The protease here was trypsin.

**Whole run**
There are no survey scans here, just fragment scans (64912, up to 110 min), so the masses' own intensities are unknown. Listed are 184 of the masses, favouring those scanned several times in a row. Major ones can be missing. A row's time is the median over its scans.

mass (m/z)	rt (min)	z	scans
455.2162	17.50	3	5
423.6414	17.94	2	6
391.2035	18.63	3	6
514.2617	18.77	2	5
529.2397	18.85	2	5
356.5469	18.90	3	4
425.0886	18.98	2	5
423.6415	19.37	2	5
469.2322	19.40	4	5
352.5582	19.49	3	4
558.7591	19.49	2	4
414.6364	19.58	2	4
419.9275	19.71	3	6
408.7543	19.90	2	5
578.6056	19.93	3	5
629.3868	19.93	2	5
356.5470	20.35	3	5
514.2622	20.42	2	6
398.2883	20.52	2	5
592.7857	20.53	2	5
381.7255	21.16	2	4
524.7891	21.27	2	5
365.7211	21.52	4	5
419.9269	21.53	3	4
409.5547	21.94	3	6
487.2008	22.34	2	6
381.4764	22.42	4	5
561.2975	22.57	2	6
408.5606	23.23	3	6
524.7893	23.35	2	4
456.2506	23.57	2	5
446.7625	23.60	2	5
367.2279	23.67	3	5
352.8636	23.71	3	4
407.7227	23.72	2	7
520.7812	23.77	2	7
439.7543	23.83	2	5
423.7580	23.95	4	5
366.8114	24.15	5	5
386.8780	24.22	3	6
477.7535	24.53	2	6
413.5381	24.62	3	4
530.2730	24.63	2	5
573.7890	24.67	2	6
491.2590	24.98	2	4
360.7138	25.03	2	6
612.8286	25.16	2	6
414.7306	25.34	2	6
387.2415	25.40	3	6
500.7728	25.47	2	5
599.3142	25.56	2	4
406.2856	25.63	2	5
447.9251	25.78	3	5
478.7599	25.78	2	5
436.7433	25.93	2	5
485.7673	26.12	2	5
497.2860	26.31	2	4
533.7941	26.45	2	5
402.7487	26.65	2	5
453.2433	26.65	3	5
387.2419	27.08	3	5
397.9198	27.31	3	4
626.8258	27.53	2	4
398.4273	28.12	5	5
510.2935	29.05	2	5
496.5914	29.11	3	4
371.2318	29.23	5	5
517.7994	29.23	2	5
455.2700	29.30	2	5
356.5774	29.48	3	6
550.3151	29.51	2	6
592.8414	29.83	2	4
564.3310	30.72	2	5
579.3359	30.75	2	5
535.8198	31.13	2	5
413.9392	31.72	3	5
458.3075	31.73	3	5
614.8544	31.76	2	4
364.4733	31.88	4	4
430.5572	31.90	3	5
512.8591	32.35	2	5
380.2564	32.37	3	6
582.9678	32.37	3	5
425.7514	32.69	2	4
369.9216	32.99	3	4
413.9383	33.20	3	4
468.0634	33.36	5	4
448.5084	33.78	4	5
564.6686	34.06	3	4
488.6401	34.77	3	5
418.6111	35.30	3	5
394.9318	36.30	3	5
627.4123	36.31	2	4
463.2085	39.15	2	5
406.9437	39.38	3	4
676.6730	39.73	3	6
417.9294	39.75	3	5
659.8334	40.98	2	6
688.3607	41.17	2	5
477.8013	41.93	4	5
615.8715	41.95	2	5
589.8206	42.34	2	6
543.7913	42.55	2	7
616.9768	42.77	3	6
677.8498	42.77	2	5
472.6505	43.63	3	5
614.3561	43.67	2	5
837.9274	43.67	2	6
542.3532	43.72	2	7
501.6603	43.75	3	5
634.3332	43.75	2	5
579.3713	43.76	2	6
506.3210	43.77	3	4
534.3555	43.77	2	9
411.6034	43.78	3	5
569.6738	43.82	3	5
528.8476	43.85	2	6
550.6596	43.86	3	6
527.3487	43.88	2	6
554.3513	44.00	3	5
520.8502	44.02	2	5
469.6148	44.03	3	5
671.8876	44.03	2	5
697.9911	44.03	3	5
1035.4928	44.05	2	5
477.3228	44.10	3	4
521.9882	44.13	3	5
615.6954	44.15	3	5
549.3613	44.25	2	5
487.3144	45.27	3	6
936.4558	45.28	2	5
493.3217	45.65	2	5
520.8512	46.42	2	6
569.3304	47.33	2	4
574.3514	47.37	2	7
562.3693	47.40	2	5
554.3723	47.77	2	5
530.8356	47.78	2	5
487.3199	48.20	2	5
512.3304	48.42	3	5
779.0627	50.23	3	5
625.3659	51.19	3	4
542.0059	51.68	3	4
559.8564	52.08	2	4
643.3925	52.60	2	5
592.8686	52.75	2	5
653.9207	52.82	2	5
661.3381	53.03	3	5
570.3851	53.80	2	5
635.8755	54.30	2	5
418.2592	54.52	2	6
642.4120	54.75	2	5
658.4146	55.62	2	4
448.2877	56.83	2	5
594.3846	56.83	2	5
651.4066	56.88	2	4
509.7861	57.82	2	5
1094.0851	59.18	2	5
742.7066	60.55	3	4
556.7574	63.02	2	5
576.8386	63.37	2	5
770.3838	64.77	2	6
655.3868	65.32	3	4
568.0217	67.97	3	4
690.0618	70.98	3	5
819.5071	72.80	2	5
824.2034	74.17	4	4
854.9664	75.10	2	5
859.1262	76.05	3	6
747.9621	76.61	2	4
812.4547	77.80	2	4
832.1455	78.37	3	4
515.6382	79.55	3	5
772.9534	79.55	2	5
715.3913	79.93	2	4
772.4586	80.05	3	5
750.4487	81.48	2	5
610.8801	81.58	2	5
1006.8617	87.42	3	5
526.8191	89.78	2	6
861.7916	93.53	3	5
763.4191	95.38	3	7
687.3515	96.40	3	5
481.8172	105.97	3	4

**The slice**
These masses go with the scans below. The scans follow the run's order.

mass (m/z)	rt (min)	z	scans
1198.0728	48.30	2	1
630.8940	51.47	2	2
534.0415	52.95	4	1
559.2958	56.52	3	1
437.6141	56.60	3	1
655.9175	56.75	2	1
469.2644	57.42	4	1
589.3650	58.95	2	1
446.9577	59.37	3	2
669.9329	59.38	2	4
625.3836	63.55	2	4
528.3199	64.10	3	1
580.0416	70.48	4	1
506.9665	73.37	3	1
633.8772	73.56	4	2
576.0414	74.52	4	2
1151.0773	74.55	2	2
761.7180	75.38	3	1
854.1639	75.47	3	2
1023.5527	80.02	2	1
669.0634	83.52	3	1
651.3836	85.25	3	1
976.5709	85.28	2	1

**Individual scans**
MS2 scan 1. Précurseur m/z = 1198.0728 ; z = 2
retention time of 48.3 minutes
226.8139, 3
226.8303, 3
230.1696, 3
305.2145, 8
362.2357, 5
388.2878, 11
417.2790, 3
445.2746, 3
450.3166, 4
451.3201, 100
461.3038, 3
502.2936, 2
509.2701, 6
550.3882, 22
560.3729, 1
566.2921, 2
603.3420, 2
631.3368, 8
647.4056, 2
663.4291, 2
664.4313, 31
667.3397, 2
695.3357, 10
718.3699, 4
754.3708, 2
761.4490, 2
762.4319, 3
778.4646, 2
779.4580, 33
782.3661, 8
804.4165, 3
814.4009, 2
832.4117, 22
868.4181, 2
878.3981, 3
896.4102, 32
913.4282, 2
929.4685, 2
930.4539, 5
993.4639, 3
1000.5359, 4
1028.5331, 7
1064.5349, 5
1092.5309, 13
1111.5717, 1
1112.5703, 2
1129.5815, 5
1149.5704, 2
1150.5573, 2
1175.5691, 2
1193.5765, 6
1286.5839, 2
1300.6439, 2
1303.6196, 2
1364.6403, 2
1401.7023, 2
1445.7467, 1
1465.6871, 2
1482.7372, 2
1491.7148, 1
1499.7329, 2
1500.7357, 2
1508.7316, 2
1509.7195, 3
Peak identities: 305.2145 (tag ion) | 362.2357 (b1) | 445.2746 (b2-CH4SO) | 451.3201 (y1) | 502.2936 (b3-CH4SO) | 509.2701 (b2) | 550.3882 (y2) | 566.2921 (b3) | 631.3368 (b4-CH4SO) | 647.4056 (y3-NH3) | 664.4313 (y3) | 667.3397 (a4) | 695.3357 (b4) | 718.3699 (b5-CH4SO) | 754.3708 (a5) | 761.4490 (y4-H2O) | 762.4319 (y4-NH3) | 779.4580 (y4) | 782.3661 (b5) | 832.4117 (b6-CH4SO) | 868.4181 (a6) | 878.3981 (b6-H2O) | 896.4102 (b6) | 913.4282 (y5-NH3) | 929.4685 (b7-CH4SO) | 930.4539 (y5) | 993.4639 (b7) | 1028.5331 (b8-CH4SO) | 1064.5349 (a8) | 1092.5309 (b8) | 1129.5815 (b9-CH4SO) | 1175.5691 (b9-H2O) | 1193.5765 (b9) | 1286.5839 (y9-NH3) | 1300.6439 (b11-CH4SO) | 1303.6196 (y9) | 1364.6403 (b11) | 1465.6871 (b12) | 1499.7329 (y11) | 1500.7357 (y11+i)
Matches:
- (tmtpro)-GM(ox)GESNPVTGNTC(triox)DNVK(tmtpro) | probable, 90%

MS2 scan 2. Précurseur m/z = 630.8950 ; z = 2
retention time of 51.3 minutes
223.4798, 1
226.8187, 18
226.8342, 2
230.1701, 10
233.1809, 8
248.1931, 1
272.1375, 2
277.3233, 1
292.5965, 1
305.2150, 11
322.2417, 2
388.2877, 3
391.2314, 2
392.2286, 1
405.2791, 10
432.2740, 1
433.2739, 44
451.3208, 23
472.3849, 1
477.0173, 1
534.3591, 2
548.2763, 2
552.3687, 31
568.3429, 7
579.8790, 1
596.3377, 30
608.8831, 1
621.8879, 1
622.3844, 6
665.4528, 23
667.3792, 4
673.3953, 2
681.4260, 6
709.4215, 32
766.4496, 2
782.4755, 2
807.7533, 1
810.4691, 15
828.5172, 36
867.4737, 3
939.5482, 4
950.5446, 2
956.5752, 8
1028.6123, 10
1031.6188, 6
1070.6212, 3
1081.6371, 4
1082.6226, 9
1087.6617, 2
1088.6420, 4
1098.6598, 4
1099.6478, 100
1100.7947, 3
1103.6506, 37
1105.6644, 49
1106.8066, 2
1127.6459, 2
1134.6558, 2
Peak identities: no assignments
Matches: no peptide assigned

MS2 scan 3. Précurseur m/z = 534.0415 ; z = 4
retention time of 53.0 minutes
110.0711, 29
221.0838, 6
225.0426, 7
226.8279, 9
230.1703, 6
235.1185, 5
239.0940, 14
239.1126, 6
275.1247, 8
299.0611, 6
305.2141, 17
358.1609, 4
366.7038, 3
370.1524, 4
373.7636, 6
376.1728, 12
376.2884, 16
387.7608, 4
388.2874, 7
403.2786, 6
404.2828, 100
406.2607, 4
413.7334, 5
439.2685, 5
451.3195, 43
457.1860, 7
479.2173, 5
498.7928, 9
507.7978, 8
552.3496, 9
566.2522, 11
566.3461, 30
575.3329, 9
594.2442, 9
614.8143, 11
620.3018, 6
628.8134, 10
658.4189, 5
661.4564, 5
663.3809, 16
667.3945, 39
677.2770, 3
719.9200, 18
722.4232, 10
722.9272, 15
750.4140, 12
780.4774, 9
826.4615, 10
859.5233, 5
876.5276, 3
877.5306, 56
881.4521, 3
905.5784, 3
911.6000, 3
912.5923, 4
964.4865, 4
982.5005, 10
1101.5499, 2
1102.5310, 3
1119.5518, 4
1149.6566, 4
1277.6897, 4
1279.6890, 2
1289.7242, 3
Peak identities: 110.0711 (imm(H)) | 235.1185 (int(HP)) | 239.1126 (int(TH)) | 275.1247 (int(HH)) | 305.2141 (tag ion) | 358.1609 (int(THH-H2O)) | 370.1524 (int(MTH)) | 376.1728 (int(THH)) | 376.2884 (a1) | 404.2828 (b1) | 439.2685 (y5^2) | 451.3195 (y1) | 457.1860 (int(SMTH)) | 498.7928 (y6-H2O^2) | 507.7978 (y6^2) | 566.3461 (y2) | 620.3018 (b8-NH3^2) | 628.8134 (b8^2) | 663.3809 (b3) | 667.3945 (y3) | 722.4232 (a4) | 750.4140 (b4) | 780.4774 (y4) | 859.5233 (y5-H2O) | 877.5306 (y5) | 881.4521 (b5) | 964.4865 (b6-H2O) | 982.5005 (b6) | 1101.5499 (b7-H2O) | 1102.5310 (b7-NH3) | 1119.5518 (b7)
Matches:
- (tmtpro)-VMQSMTHHPLTDK(tmtpro) | confident, 99%

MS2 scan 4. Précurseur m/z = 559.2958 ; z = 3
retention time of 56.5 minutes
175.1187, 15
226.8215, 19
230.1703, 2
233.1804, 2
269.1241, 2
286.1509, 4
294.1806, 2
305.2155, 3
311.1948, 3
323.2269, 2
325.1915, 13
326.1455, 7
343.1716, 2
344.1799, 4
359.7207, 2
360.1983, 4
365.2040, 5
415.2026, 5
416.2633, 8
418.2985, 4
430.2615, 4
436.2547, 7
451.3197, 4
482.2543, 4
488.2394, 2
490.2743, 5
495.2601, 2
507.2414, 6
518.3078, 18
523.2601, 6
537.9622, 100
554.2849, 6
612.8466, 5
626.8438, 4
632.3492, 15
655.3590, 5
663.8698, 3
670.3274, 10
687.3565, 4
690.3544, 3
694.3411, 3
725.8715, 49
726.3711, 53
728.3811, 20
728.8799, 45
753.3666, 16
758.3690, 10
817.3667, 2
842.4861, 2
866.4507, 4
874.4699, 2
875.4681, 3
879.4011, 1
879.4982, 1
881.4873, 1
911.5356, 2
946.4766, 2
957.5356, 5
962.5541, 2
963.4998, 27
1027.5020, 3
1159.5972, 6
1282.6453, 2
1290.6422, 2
Peak identities: 175.1187 (y1) | 286.1509 (y2-NH3) | 305.2155 (tag ion) | 325.1915 (b3^2) | 343.1716 (y3-NH3) | 360.1983 (y3) | 365.2040 (b4-NH3^2) | 430.2615 (b5^2) | 436.2547 (b1) | 495.2601 (b6-NH3^2) | 523.2601 (y4) | 537.9622 (precursor-CH4SO^3) | 632.3492 (b3-NH3) | 670.3274 (y5) | 687.3565 (b9^2) | 753.3666 (y6-CH4SO) | 817.3667 (y6) | 842.4861 (b5-NH3) | 866.4507 (y7-CH4SO) | 963.4998 (y8-CH4SO) | 1027.5020 (y8)
Matches:
- (tmtpro)-MGRPLM(ox)FYGQR | confident, 99%

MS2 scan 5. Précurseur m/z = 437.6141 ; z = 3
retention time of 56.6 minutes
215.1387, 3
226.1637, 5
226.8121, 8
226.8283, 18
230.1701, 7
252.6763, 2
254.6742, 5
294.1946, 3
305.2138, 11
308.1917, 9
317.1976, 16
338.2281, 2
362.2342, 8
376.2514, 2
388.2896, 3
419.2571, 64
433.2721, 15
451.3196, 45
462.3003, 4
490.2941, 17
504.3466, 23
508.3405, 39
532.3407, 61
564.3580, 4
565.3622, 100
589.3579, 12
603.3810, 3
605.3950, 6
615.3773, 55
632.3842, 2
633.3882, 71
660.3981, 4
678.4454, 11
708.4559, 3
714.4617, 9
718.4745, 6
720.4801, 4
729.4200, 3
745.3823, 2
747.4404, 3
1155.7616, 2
Peak identities: 215.1387 (int(IT)) | 226.1637 (y1^2) | 254.6742 (y2^2) | 305.2138 (tag ion) | 362.2342 (b1) | 419.2571 (b2) | 451.3196 (y1) | 504.3466 (a3) | 508.3405 (y2) | 532.3407 (b3) | 565.3622 (y3) | 605.3950 (a4) | 615.3773 (b4-H2O) | 633.3882 (b4) | 678.4454 (y4)
Matches:
- (tmtpro)-GGITLGGK(tmtpro) | confident, 99%

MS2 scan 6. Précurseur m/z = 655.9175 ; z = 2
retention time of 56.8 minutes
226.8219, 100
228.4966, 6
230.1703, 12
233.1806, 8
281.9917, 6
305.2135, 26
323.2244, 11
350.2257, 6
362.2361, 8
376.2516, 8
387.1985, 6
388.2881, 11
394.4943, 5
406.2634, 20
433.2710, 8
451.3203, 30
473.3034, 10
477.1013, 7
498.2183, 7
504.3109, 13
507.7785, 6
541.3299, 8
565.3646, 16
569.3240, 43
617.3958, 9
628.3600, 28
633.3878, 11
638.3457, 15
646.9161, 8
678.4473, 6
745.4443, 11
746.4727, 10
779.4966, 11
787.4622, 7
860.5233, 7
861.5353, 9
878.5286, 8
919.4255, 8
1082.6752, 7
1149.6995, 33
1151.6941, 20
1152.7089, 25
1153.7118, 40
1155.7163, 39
Same neutral mass as scan 5, at another charge and at about the same time. The peaks in common include scan 5's b1, b4, y1, y3 and y4.
Peak identities: 305.2135 (tag ion) | 362.2361 (b1) | 451.3203 (y1) | 565.3646 (y3) | 633.3878 (b4) | 646.9161 (precursor-H2O^2) | 678.4473 (y4) | 746.4727 (b5) | 779.4966 (y5) | 860.5233 (b7)
Matches:
- (tmtpro)-GGITLGGK(tmtpro) | confident, 98%

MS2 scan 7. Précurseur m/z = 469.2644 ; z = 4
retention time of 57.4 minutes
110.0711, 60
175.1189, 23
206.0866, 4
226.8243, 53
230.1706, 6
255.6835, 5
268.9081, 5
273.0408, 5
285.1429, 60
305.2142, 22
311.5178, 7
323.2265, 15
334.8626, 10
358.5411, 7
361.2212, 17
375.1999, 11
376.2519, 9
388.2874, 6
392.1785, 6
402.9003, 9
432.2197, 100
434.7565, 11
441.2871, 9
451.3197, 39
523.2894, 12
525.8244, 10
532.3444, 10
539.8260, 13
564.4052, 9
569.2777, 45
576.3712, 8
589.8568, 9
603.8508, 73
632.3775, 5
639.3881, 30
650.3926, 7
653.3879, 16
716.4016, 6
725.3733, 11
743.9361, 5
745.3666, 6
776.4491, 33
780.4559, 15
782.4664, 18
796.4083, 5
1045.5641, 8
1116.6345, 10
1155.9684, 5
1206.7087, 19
Peak identities: no assignments
Matches: not identified

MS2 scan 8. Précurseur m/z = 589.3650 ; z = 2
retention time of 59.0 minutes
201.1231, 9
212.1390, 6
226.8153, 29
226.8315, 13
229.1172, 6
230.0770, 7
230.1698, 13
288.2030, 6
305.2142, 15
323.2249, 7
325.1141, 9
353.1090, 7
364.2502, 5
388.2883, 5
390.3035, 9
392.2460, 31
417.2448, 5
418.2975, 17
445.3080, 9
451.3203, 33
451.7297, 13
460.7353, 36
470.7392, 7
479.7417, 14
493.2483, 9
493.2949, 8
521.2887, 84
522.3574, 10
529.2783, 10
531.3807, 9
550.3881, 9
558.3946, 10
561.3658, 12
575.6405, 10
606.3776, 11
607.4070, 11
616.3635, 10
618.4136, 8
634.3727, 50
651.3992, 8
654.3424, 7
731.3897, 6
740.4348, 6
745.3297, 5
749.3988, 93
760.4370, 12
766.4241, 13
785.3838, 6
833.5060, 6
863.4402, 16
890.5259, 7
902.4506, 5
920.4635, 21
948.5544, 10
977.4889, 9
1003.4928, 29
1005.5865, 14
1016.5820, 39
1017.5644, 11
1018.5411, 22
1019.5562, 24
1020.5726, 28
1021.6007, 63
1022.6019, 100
Peak identities: 288.2030 (y2) | 305.2142 (tag ion) | 390.3035 (a1) | 418.2975 (b1) | 531.3807 (b2) | 618.4136 (b3) | 760.4370 (y7) | 833.5060 (b5) | 890.5259 (b6)
Matches:
- (tmtpro)-LLSSQGLR | possible, 50%

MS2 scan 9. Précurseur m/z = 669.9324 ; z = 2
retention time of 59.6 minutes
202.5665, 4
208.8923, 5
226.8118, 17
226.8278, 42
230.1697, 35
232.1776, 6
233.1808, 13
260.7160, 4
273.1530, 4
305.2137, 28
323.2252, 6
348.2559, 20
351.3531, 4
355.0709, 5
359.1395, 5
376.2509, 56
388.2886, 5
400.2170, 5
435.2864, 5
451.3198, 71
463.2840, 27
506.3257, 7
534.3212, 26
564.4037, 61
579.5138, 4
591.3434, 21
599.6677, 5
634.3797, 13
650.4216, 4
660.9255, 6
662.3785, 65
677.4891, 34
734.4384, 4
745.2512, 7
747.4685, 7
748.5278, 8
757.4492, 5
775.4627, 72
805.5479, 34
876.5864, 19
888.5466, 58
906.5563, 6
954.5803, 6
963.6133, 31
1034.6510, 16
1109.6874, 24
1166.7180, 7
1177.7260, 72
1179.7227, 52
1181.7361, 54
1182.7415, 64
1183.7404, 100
Peak identities: 305.2137 (tag ion) | 348.2559 (a1) | 376.2509 (b1) | 435.2864 (a2) | 451.3198 (y1) | 463.2840 (b2) | 506.3257 (a3) | 534.3212 (b3) | 564.4037 (y2) | 591.3434 (b4) | 660.9255 (precursor-H2O^2) | 662.3785 (b5) | 677.4891 (y3) | 747.4685 (a6) | 748.5278 (y4) | 757.4492 (b6-H2O) | 775.4627 (b6) | 805.5479 (y5) | 876.5864 (y6) | 888.5466 (b7) | 963.6133 (y7)
Matches:
- (tmtpro)-ASAGALLK(tmtpro) | confident, 99%

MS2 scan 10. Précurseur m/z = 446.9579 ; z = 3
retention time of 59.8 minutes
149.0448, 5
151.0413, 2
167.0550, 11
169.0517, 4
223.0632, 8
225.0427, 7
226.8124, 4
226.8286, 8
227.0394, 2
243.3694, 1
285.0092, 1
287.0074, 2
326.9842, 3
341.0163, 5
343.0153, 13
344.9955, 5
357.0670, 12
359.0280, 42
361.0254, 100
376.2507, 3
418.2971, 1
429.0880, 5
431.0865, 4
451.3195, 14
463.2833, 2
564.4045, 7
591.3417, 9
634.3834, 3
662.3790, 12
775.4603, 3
Same neutral mass as scan 9, in a different charge state and at about the same time. Recurring here: scan 9's b1, b2, b4, b5, b6, y1 and y2.
Peak identities: 376.2507 (b1) | 451.3195 (y1) | 463.2833 (b2) | 564.4045 (y2) | 591.3417 (b4) | 634.3834 (a5) | 662.3790 (b5) | 775.4603 (b6)
Matches:
- (tmtpro)-ASAGALLK(tmtpro) | confident, 99%

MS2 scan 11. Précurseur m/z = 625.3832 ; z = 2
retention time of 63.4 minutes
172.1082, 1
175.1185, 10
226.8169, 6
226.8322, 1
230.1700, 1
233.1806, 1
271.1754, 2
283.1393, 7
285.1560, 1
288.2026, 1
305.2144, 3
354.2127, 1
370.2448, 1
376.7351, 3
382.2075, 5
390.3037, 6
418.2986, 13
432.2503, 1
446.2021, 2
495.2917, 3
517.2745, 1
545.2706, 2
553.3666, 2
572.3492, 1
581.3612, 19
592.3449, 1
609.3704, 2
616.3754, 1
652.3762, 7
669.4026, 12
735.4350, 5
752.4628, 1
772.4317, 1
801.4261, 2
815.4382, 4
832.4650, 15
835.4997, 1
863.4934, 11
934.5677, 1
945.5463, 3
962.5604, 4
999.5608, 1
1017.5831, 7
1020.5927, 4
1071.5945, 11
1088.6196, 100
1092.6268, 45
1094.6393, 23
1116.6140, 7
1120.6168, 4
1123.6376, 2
Peak identities: 175.1185 (y1) | 271.1754 (y2-NH3) | 283.1393 (int(PGQ)) | 285.1560 (int(GQV)) | 288.2026 (y2) | 305.2144 (tag ion) | 370.2448 (y3-NH3) | 382.2075 (int(PGQV)) | 390.3037 (a1) | 418.2986 (b1) | 446.2021 (int(YPGQ)) | 495.2917 (int(PGQVL)) | 553.3666 (a2) | 572.3492 (y5) | 581.3612 (b2) | 616.3754 (precursor-H2O^2) | 652.3762 (y6-NH3) | 669.4026 (y6) | 735.4350 (b4) | 815.4382 (y7-NH3) | 832.4650 (y7) | 835.4997 (a5) | 863.4934 (b5) | 934.5677 (a6) | 962.5604 (b6)
Matches:
- (tmtpro)-IYPGQVLR | confident, 99%

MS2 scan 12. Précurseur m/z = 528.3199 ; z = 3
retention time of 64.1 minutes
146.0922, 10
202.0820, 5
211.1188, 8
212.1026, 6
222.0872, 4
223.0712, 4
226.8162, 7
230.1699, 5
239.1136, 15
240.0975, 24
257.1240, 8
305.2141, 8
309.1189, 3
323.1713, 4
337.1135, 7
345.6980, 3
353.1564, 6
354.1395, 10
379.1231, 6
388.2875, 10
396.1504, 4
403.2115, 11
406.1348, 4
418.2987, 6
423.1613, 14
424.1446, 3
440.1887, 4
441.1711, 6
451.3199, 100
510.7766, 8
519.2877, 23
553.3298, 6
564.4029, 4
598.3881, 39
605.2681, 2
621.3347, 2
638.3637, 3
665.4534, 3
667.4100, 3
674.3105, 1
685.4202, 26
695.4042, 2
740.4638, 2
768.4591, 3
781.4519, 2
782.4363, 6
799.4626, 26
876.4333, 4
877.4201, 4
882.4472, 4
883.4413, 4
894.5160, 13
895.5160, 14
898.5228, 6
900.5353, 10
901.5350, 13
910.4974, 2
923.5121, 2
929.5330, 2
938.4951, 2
Peak identities: 305.2141 (tag ion) | 345.6980 (b3^2) | 354.1395 (int(THD)) | 403.2115 (b4^2) | 451.3199 (y1) | 553.3298 (b2) | 564.4029 (y2) | 665.4534 (y3)
Matches:
- (tmtpro)-FTHDLTLK(tmtpro) | likely, 80%

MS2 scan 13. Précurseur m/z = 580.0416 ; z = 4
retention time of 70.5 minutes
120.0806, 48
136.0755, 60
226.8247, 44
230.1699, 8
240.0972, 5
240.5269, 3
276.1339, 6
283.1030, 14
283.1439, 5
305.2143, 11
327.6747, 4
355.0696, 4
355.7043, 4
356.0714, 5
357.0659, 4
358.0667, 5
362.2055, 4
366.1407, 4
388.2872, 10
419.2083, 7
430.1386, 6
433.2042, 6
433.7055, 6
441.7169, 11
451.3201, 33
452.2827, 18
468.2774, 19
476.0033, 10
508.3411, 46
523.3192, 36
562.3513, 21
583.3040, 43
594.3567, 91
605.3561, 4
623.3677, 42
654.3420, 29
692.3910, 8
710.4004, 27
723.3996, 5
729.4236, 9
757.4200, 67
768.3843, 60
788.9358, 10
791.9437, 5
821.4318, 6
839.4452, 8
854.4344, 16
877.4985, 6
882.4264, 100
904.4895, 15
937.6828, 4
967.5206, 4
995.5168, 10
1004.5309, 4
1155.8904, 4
Peak identities: 120.0806 (imm(F)) | 136.0755 (imm(Y)) | 276.1339 (int(FQ)) | 305.2143 (tag ion) | 355.7043 (y4^2) | 451.3201 (y1) | 452.2827 (b1) | 508.3411 (y2) | 523.3192 (b2) | 594.3567 (b3) | 605.3561 (y3-H2O) | 623.3677 (y3) | 692.3910 (y4-H2O) | 710.4004 (y4) | 729.4236 (a4) | 757.4200 (b4) | 821.4318 (y5-H2O) | 839.4452 (y5) | 904.4895 (b5)
Matches:
- (tmtpro)-FAAYFQQGNM(ox)ESN(deam)GK(tmtpro) | confident, 99%

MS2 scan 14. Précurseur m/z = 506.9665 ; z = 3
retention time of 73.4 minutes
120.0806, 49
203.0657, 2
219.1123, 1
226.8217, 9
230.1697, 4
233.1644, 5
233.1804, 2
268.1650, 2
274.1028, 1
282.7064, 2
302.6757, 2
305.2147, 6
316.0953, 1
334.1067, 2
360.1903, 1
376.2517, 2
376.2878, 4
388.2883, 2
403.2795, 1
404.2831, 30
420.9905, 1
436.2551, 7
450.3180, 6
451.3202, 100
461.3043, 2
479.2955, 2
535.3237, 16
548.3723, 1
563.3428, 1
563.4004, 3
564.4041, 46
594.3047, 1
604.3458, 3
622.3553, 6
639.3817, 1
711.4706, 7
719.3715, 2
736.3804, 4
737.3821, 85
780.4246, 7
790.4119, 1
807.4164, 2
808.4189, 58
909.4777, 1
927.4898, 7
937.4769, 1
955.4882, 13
Peak identities: 120.0806 (imm(F)) | 203.0657 (int(SD)) | 219.1123 (int(AF)) | 274.1028 (int(SDA)) | 282.7064 (y2^2) | 305.2147 (tag ion) | 316.0953 (int(MSD-H2O)) | 334.1067 (int(MSD)) | 376.2878 (a1) | 404.2831 (b1) | 451.3202 (y1) | 535.3237 (b2) | 564.4041 (y2) | 604.3458 (b3-H2O) | 622.3553 (b3) | 711.4706 (y3) | 719.3715 (b4-H2O) | 737.3821 (b4) | 780.4246 (a5) | 790.4119 (b5-H2O) | 808.4189 (b5) | 927.4898 (a6) | 937.4769 (b6-H2O) | 955.4882 (b6)
Matches:
- (tmtpro)-VMSDAFIK(tmtpro) | confident, 99%

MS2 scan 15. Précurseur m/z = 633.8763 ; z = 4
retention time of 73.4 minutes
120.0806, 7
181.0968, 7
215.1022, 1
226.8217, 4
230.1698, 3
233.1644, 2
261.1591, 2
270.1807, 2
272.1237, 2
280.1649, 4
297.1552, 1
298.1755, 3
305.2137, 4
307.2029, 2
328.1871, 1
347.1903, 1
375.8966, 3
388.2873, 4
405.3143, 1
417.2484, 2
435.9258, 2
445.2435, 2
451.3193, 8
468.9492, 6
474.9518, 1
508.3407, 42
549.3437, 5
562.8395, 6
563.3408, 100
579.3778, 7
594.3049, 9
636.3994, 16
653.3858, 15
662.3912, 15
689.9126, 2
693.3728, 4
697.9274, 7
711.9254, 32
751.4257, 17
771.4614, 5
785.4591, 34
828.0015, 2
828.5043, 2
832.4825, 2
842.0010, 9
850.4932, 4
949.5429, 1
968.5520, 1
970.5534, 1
Peak identities: 120.0806 (imm(F)) | 215.1022 (int(DV)) | 233.1644 (int(FL-CO)) | 261.1591 (int(FL)) | 272.1237 (int(VDG)) | 280.1649 (int(PTV-H2O)) | 298.1755 (int(PTV)) | 305.2137 (tag ion) | 328.1871 (int(LVD)) | 445.2435 (int(PTVF)) | 451.3193 (y1) | 508.3407 (y2) | 563.3408 (b5^2) | 579.3778 (y3) | 594.3049 (b3) | 636.3994 (y4) | 653.3858 (b7-H2O^2) | 662.3912 (b7^2) | 693.3728 (b4) | 711.9254 (b8^2) | 751.4257 (y5) | 785.4591 (b9^2) | 832.4825 (y6-H2O) | 842.0010 (b10^2) | 850.4932 (y6) | 968.5520 (b13-H2O^2)
Matches:
- (tmtpro)-SSDVK(tmtpro)PTVFLVDGAGK(tmtpro) | confident, 99%

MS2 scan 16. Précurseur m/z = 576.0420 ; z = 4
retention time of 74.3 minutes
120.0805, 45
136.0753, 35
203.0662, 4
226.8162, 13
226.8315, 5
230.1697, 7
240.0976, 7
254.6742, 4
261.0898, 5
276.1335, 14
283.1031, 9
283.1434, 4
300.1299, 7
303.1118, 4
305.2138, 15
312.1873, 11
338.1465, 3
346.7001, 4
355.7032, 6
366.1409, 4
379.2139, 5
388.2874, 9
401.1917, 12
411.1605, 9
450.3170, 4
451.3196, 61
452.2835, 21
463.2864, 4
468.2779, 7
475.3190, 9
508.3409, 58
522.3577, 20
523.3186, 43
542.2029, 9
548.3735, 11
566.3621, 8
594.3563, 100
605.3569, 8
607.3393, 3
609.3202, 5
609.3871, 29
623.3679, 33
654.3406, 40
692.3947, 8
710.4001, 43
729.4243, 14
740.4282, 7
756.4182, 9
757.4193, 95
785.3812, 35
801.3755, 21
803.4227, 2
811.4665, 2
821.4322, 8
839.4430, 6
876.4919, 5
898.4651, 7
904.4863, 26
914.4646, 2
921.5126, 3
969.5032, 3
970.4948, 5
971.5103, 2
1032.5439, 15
Relative to scan 13, the neutral mass is about 16.00 Da lighter. Shared peaks include scan 13's b4, b5, y1, y2, y3, y4, y4^2 and y5.
Peak identities: 120.0805 (imm(F)) | 136.0753 (imm(Y)) | 203.0662 (int(SN(deam))) | 254.6742 (y2^2) | 261.0898 (int(ME)) | 276.1335 (int(FQ)) | 300.1299 (int(QGN)) | 303.1118 (int(GNM)) | 305.2138 (tag ion) | 312.1873 (y3^2) | 346.7001 (y4-H2O^2) | 355.7032 (y4^2) | 451.3196 (y1) | 452.2835 (b1) | 508.3409 (y2) | 523.3186 (b2) | 566.3621 (a3) | 594.3563 (b3) | 605.3569 (y3-H2O) | 623.3679 (y3) | 692.3947 (y4-H2O) | 710.4001 (y4) | 729.4243 (a4) | 757.4193 (b4) | 821.4322 (y5-H2O) | 839.4430 (y5) | 876.4919 (a5) | 904.4863 (b5) | 1032.5439 (b6)
Matches:
- (tmtpro)-FAAYFQQGNMESN(deam)GK(tmtpro) | confident, 99%

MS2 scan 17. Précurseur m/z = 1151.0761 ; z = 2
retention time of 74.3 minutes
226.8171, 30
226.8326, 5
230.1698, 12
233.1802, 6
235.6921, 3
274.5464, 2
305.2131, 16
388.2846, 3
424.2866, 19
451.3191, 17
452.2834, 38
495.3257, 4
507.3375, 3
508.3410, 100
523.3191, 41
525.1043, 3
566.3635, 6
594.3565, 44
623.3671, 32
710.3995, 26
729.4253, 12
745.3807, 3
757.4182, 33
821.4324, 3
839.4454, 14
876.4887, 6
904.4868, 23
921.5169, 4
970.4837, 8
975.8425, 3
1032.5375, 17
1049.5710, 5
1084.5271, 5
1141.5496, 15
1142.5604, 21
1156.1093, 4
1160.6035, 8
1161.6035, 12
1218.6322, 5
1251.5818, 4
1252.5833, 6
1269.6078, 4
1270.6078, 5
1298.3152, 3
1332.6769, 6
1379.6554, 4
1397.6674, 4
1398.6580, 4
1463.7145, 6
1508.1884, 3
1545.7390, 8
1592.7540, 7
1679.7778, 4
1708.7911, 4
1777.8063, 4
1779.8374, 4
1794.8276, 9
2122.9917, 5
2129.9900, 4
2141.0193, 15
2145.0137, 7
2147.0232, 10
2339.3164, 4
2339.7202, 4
The same neutral mass as scan 16, in a different charge state and at about the same time. Recurring here: that scan's b4, b5, b6, y1, y2, y3, y4 and y5.
Peak identities: 305.2131 (tag ion) | 424.2866 (a1) | 451.3191 (y1) | 452.2834 (b1) | 495.3257 (a2) | 508.3410 (y2) | 523.3191 (b2) | 566.3635 (a3) | 594.3565 (b3) | 623.3671 (y3) | 710.3995 (y4) | 729.4253 (a4) | 757.4182 (b4) | 821.4324 (y5-H2O) | 839.4454 (y5) | 876.4887 (a5) | 904.4868 (b5) | 970.4837 (y6) | 1032.5375 (b6) | 1084.5271 (y7) | 1141.5496 (y8) | 1142.5604 (precursor-NH3^2) | 1160.6035 (b7) | 1252.5833 (y9-NH3) | 1269.6078 (y9) | 1270.6078 (y9+i) | 1379.6554 (y10-H2O) | 1397.6674 (y10)
Matches:
- (tmtpro)-FAAYFQQGNMESN(deam)GK(tmtpro) | confident, 99%

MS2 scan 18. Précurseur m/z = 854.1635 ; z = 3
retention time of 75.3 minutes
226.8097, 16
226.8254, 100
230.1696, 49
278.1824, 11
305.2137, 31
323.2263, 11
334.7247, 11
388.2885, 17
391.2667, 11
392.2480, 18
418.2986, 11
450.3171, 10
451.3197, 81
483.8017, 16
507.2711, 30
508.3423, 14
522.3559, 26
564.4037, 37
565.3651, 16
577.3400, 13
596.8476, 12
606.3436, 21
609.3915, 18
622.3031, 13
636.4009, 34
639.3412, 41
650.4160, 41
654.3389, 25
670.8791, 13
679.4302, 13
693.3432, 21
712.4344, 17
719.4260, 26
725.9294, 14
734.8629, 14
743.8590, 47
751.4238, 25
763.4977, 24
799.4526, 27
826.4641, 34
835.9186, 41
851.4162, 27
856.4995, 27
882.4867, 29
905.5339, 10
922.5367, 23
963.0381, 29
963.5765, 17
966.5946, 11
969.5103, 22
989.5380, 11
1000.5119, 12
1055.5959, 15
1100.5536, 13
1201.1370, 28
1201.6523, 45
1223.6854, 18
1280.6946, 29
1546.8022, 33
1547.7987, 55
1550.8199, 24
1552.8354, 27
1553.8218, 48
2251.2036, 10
Against scan 15, this peptide measures about 27.99 Da heavier. Shared peaks include that scan's y1, y2, y4 and y5. Shifted by that mass, divided by the ion's charge: that scan's b3 to 622.3031, b5^2 to 577.3400, b8^2 to 725.9294, b9^2 to 799.4526.
Peak identities: 305.2137 (tag ion) | 392.2480 (b1) | 451.3197 (y1) | 507.2711 (b2) | 508.3423 (y2) | 577.3400 (b5^2) | 596.8476 (y9-NH3^2) | 622.3031 (b3) | 636.4009 (y4) | 725.9294 (b8^2) | 751.4238 (y5) | 799.4526 (b9^2) | 905.5339 (b11^2) | 963.0381 (b12^2) | 963.5765 (y7) | 1055.5959 (b15^2)
Matches:
- (tmtpro)-SS(fo)DVK(tmtpro)PTVFLVDGAGK(tmtpro) | probable, 85%
- (tmtpro)-S(fo)SDVK(tmtpro)PTVFLVDGAGK(tmtpro) | unlikely, 5%

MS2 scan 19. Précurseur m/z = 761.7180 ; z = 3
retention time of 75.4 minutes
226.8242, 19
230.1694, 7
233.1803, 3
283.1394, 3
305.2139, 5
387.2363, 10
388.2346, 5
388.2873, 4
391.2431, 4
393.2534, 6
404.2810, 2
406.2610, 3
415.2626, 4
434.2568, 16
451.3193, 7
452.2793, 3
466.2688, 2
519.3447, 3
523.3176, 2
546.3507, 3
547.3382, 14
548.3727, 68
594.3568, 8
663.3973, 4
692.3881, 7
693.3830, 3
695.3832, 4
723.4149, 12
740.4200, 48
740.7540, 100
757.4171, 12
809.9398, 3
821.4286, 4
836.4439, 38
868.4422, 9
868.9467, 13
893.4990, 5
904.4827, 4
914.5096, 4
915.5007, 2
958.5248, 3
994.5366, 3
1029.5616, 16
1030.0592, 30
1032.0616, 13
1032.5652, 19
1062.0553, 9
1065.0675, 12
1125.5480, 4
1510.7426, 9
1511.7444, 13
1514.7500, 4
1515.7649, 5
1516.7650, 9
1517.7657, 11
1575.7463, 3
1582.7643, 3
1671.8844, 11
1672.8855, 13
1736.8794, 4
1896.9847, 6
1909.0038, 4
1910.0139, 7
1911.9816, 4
Peak identities: 305.2139 (tag ion) | 451.3193 (y1) | 452.2793 (b1) | 523.3176 (b2) | 594.3568 (b3) | 692.3881 (y4) | 757.4171 (b4) | 821.4286 (y5) | 904.4827 (b5)
Matches:
- (tmtpro)-FAAYFQQGNMESN(-nh3)GK(tmtpro) | unlikely, 35%

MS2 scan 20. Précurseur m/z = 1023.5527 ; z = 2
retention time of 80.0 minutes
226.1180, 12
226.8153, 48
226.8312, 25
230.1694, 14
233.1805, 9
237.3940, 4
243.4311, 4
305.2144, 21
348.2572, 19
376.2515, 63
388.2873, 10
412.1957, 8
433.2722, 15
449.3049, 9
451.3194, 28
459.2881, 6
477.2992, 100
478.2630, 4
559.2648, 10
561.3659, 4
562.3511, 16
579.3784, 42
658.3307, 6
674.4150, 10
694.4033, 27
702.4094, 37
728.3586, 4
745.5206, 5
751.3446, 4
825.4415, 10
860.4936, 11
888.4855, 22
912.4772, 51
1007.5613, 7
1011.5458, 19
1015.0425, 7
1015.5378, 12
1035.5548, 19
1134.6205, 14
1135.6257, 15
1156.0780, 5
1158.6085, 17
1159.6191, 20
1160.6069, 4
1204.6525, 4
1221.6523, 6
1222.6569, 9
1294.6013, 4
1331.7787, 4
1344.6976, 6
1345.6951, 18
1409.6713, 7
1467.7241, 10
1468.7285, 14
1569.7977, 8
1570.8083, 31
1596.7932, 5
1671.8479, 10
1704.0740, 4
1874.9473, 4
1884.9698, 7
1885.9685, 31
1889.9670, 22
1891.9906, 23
Peak identities: 226.1180 (int(PQ)) | 305.2144 (tag ion) | 348.2572 (a1) | 376.2515 (b1) | 412.1957 (int(PQW)) | 449.3049 (a2) | 451.3194 (y1) | 459.2881 (b2-H2O) | 477.2992 (b2) | 559.2648 (int(PQWF)) | 561.3659 (y2-H2O) | 562.3511 (y2-NH3) | 579.3784 (y2) | 658.3307 (int(PQWFV)) | 674.4150 (a4) | 694.4033 (y3) | 702.4094 (b4) | 728.3586 (y9-NH3^2) | 825.4415 (y4) | 860.4936 (a5) | 888.4855 (b5) | 912.4772 (y5) | 1007.5613 (a6) | 1011.5458 (y6) | 1015.0425 (precursor-NH3^2) | 1015.5378 (precursor-NH3^2+i) | 1035.5548 (b6) | 1134.6205 (b7) | 1135.6257 (b7+i) | 1158.6085 (y7) | 1159.6191 (y7+i) | 1221.6523 (b8) | 1344.6976 (y8) | 1467.7241 (b10) | 1468.7285 (b10+i) | 1569.7977 (y10)
Matches:
- (tmtpro)-ATPQWFVSMDQK(tmtpro) | confident, 99%

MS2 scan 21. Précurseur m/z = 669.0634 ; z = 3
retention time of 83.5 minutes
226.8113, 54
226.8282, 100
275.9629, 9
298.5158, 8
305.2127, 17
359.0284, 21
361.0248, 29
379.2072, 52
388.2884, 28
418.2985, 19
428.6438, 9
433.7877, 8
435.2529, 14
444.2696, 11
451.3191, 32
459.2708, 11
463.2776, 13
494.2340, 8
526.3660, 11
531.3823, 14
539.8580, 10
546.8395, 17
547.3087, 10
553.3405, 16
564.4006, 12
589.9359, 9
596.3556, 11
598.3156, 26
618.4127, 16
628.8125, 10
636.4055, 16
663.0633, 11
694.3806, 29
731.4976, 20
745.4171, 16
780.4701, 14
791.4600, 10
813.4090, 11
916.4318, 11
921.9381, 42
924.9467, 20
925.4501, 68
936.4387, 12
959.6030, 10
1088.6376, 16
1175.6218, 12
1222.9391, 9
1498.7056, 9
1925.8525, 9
Peak identities: 305.2127 (tag ion) | 418.2985 (b1) | 459.2708 (y5^2) | 531.3823 (b2) | 618.4127 (b3) | 663.0633 (precursor-H2O^3) | 694.3806 (y9^2) | 731.4976 (b4) | 780.4701 (y4) | 959.6030 (b6) | 1088.6376 (b7) | 1175.6218 (y7)
Matches:
- (tmtpro)-LLSLVEEHK(tmtpro)ESI | confident, 99%

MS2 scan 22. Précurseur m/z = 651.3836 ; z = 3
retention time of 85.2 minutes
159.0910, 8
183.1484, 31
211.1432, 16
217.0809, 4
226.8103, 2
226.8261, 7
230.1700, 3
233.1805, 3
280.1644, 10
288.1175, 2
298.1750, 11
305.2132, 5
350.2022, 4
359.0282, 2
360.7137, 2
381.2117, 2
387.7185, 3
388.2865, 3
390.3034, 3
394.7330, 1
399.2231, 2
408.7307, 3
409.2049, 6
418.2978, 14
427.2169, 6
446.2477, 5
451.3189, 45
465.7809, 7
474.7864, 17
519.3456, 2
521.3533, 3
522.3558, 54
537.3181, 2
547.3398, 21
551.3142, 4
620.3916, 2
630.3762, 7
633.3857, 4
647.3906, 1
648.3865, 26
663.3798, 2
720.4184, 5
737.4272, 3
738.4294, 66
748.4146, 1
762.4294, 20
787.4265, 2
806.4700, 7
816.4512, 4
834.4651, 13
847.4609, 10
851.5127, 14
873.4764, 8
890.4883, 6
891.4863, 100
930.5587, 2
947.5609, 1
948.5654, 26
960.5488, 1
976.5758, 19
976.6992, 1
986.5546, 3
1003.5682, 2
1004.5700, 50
Peak identities: 159.0910 (imm(W)) | 183.1484 (int(LP-CO)) | 211.1432 (int(LP)) | 217.0809 (int(SE)) | 280.1644 (int(PLS-H2O)) | 288.1175 (int(SEA)) | 298.1750 (int(PLS)) | 305.2132 (tag ion) | 360.7137 (y4-H2O^2) | 390.3034 (a1) | 418.2978 (b1) | 427.2169 (int(PLSE)) | 451.3189 (y1) | 465.7809 (y6-H2O^2) | 474.7864 (y6^2) | 519.3456 (a2) | 522.3558 (y2) | 547.3398 (b2) | 620.3916 (a3) | 630.3762 (b3-H2O) | 633.3857 (y3-H2O) | 648.3865 (b3) | 720.4184 (y4-H2O) | 738.4294 (y4) | 806.4700 (a4) | 816.4512 (b4-H2O) | 834.4651 (b4) | 851.5127 (y5) | 873.4764 (b5-H2O) | 891.4863 (b5) | 930.5587 (y6-H2O) | 948.5654 (y6) | 976.5758 (a6) | 986.5546 (b6-H2O) | 1004.5700 (b6)
Matches:
- (tmtpro)-LETWGLPLSEAK(tmtpro) | confident, 99%

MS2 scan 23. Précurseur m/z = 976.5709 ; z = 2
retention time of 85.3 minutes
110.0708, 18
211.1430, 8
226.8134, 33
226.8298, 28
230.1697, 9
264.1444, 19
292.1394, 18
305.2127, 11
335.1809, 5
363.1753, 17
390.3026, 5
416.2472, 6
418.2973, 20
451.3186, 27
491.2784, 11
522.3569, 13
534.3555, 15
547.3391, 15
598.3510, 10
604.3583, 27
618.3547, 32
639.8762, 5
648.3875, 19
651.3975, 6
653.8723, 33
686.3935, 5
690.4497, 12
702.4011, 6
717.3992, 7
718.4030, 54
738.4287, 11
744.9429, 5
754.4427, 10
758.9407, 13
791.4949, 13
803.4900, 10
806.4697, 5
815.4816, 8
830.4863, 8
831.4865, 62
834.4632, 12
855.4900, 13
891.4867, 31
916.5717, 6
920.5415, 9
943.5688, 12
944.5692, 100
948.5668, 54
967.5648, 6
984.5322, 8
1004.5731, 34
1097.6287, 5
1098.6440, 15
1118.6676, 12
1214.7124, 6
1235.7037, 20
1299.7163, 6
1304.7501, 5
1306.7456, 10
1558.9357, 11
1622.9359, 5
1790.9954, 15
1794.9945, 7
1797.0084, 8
The same neutral mass as scan 22, at another charge and at about the same time. Recurring here: scan 22's b3, b4, b5, b6, y1, y2, y4 and y6.
Peak identities: 305.2127 (tag ion) | 390.3026 (a1) | 418.2973 (b1) | 451.3186 (y1) | 522.3569 (y2) | 547.3391 (b2) | 648.3875 (b3) | 651.3975 (y3) | 738.4287 (y4) | 806.4697 (a4) | 834.4632 (b4) | 891.4867 (b5) | 948.5668 (y6) | 967.5648 (precursor-H2O^2) | 1004.5731 (b6) | 1118.6676 (y8) | 1214.7124 (b8) | 1304.7501 (y9)
Matches:
- (tmtpro)-LETWGLPLSEAK(tmtpro) | confident, 99%
Probable co-eluting peptide: (tmtpro)-GELNILPGHAPLITTLETGVM(ox)K(tmtpro) (3+), giving 491.2784 (b2) | 598.3510 (y2) | 604.3583 (b3) | 718.4030 (b4) | 754.4427 (y4) | 831.4865 (b5) | 855.4900 (y5) | 944.5692 (b6) | 984.5322 (y6) | 1098.6440 (b8) | 1235.7037 (b9) | 1299.7163 (y9) | 1306.7456 (b10) | 1622.9359 (y12)

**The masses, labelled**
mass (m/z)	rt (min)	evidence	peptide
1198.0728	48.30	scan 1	(tmtpro)-GM(ox)GESNPVTGNTC(triox)DNVK(tmtpro)
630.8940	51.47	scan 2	unknown
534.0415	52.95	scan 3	(tmtpro)-VMQSMTHHPLTDK(tmtpro)
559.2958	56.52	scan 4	(tmtpro)-MGRPLM(ox)FYGQR
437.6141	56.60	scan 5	(tmtpro)-GGITLGGK(tmtpro)
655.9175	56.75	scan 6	(tmtpro)-GGITLGGK(tmtpro)
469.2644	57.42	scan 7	unknown
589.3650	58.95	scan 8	(tmtpro)-LLSSQGLR (only a guess)
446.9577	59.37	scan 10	(tmtpro)-ASAGALLK(tmtpro)
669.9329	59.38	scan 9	(tmtpro)-ASAGALLK(tmtpro)
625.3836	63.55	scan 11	(tmtpro)-IYPGQVLR
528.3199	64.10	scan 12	(tmtpro)-FTHDLTLK(tmtpro) (uncertain)
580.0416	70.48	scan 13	(tmtpro)-FAAYFQQGNM(ox)ESN(deam)GK(tmtpro)
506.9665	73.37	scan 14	(tmtpro)-VMSDAFIK(tmtpro)
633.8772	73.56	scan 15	(tmtpro)-SSDVK(tmtpro)PTVFLVDGAGK(tmtpro)
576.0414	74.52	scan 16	(tmtpro)-FAAYFQQGNMESN(deam)GK(tmtpro)
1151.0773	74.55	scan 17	(tmtpro)-FAAYFQQGNMESN(deam)GK(tmtpro)
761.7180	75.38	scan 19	(tmtpro)-FAAYFQQGNMESN(-nh3)GK(tmtpro) (only a guess)
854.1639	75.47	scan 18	(tmtpro)-SS(fo)DVK(tmtpro)PTVFLVDGAGK(tmtpro) (site uncertain)
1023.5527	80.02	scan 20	(tmtpro)-ATPQWFVSMDQK(tmtpro)
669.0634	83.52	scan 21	(tmtpro)-LLSLVEEHK(tmtpro)ESI
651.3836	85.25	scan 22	(tmtpro)-LETWGLPLSEAK(tmtpro)
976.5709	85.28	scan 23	(tmtpro)-LETWGLPLSEAK(tmtpro)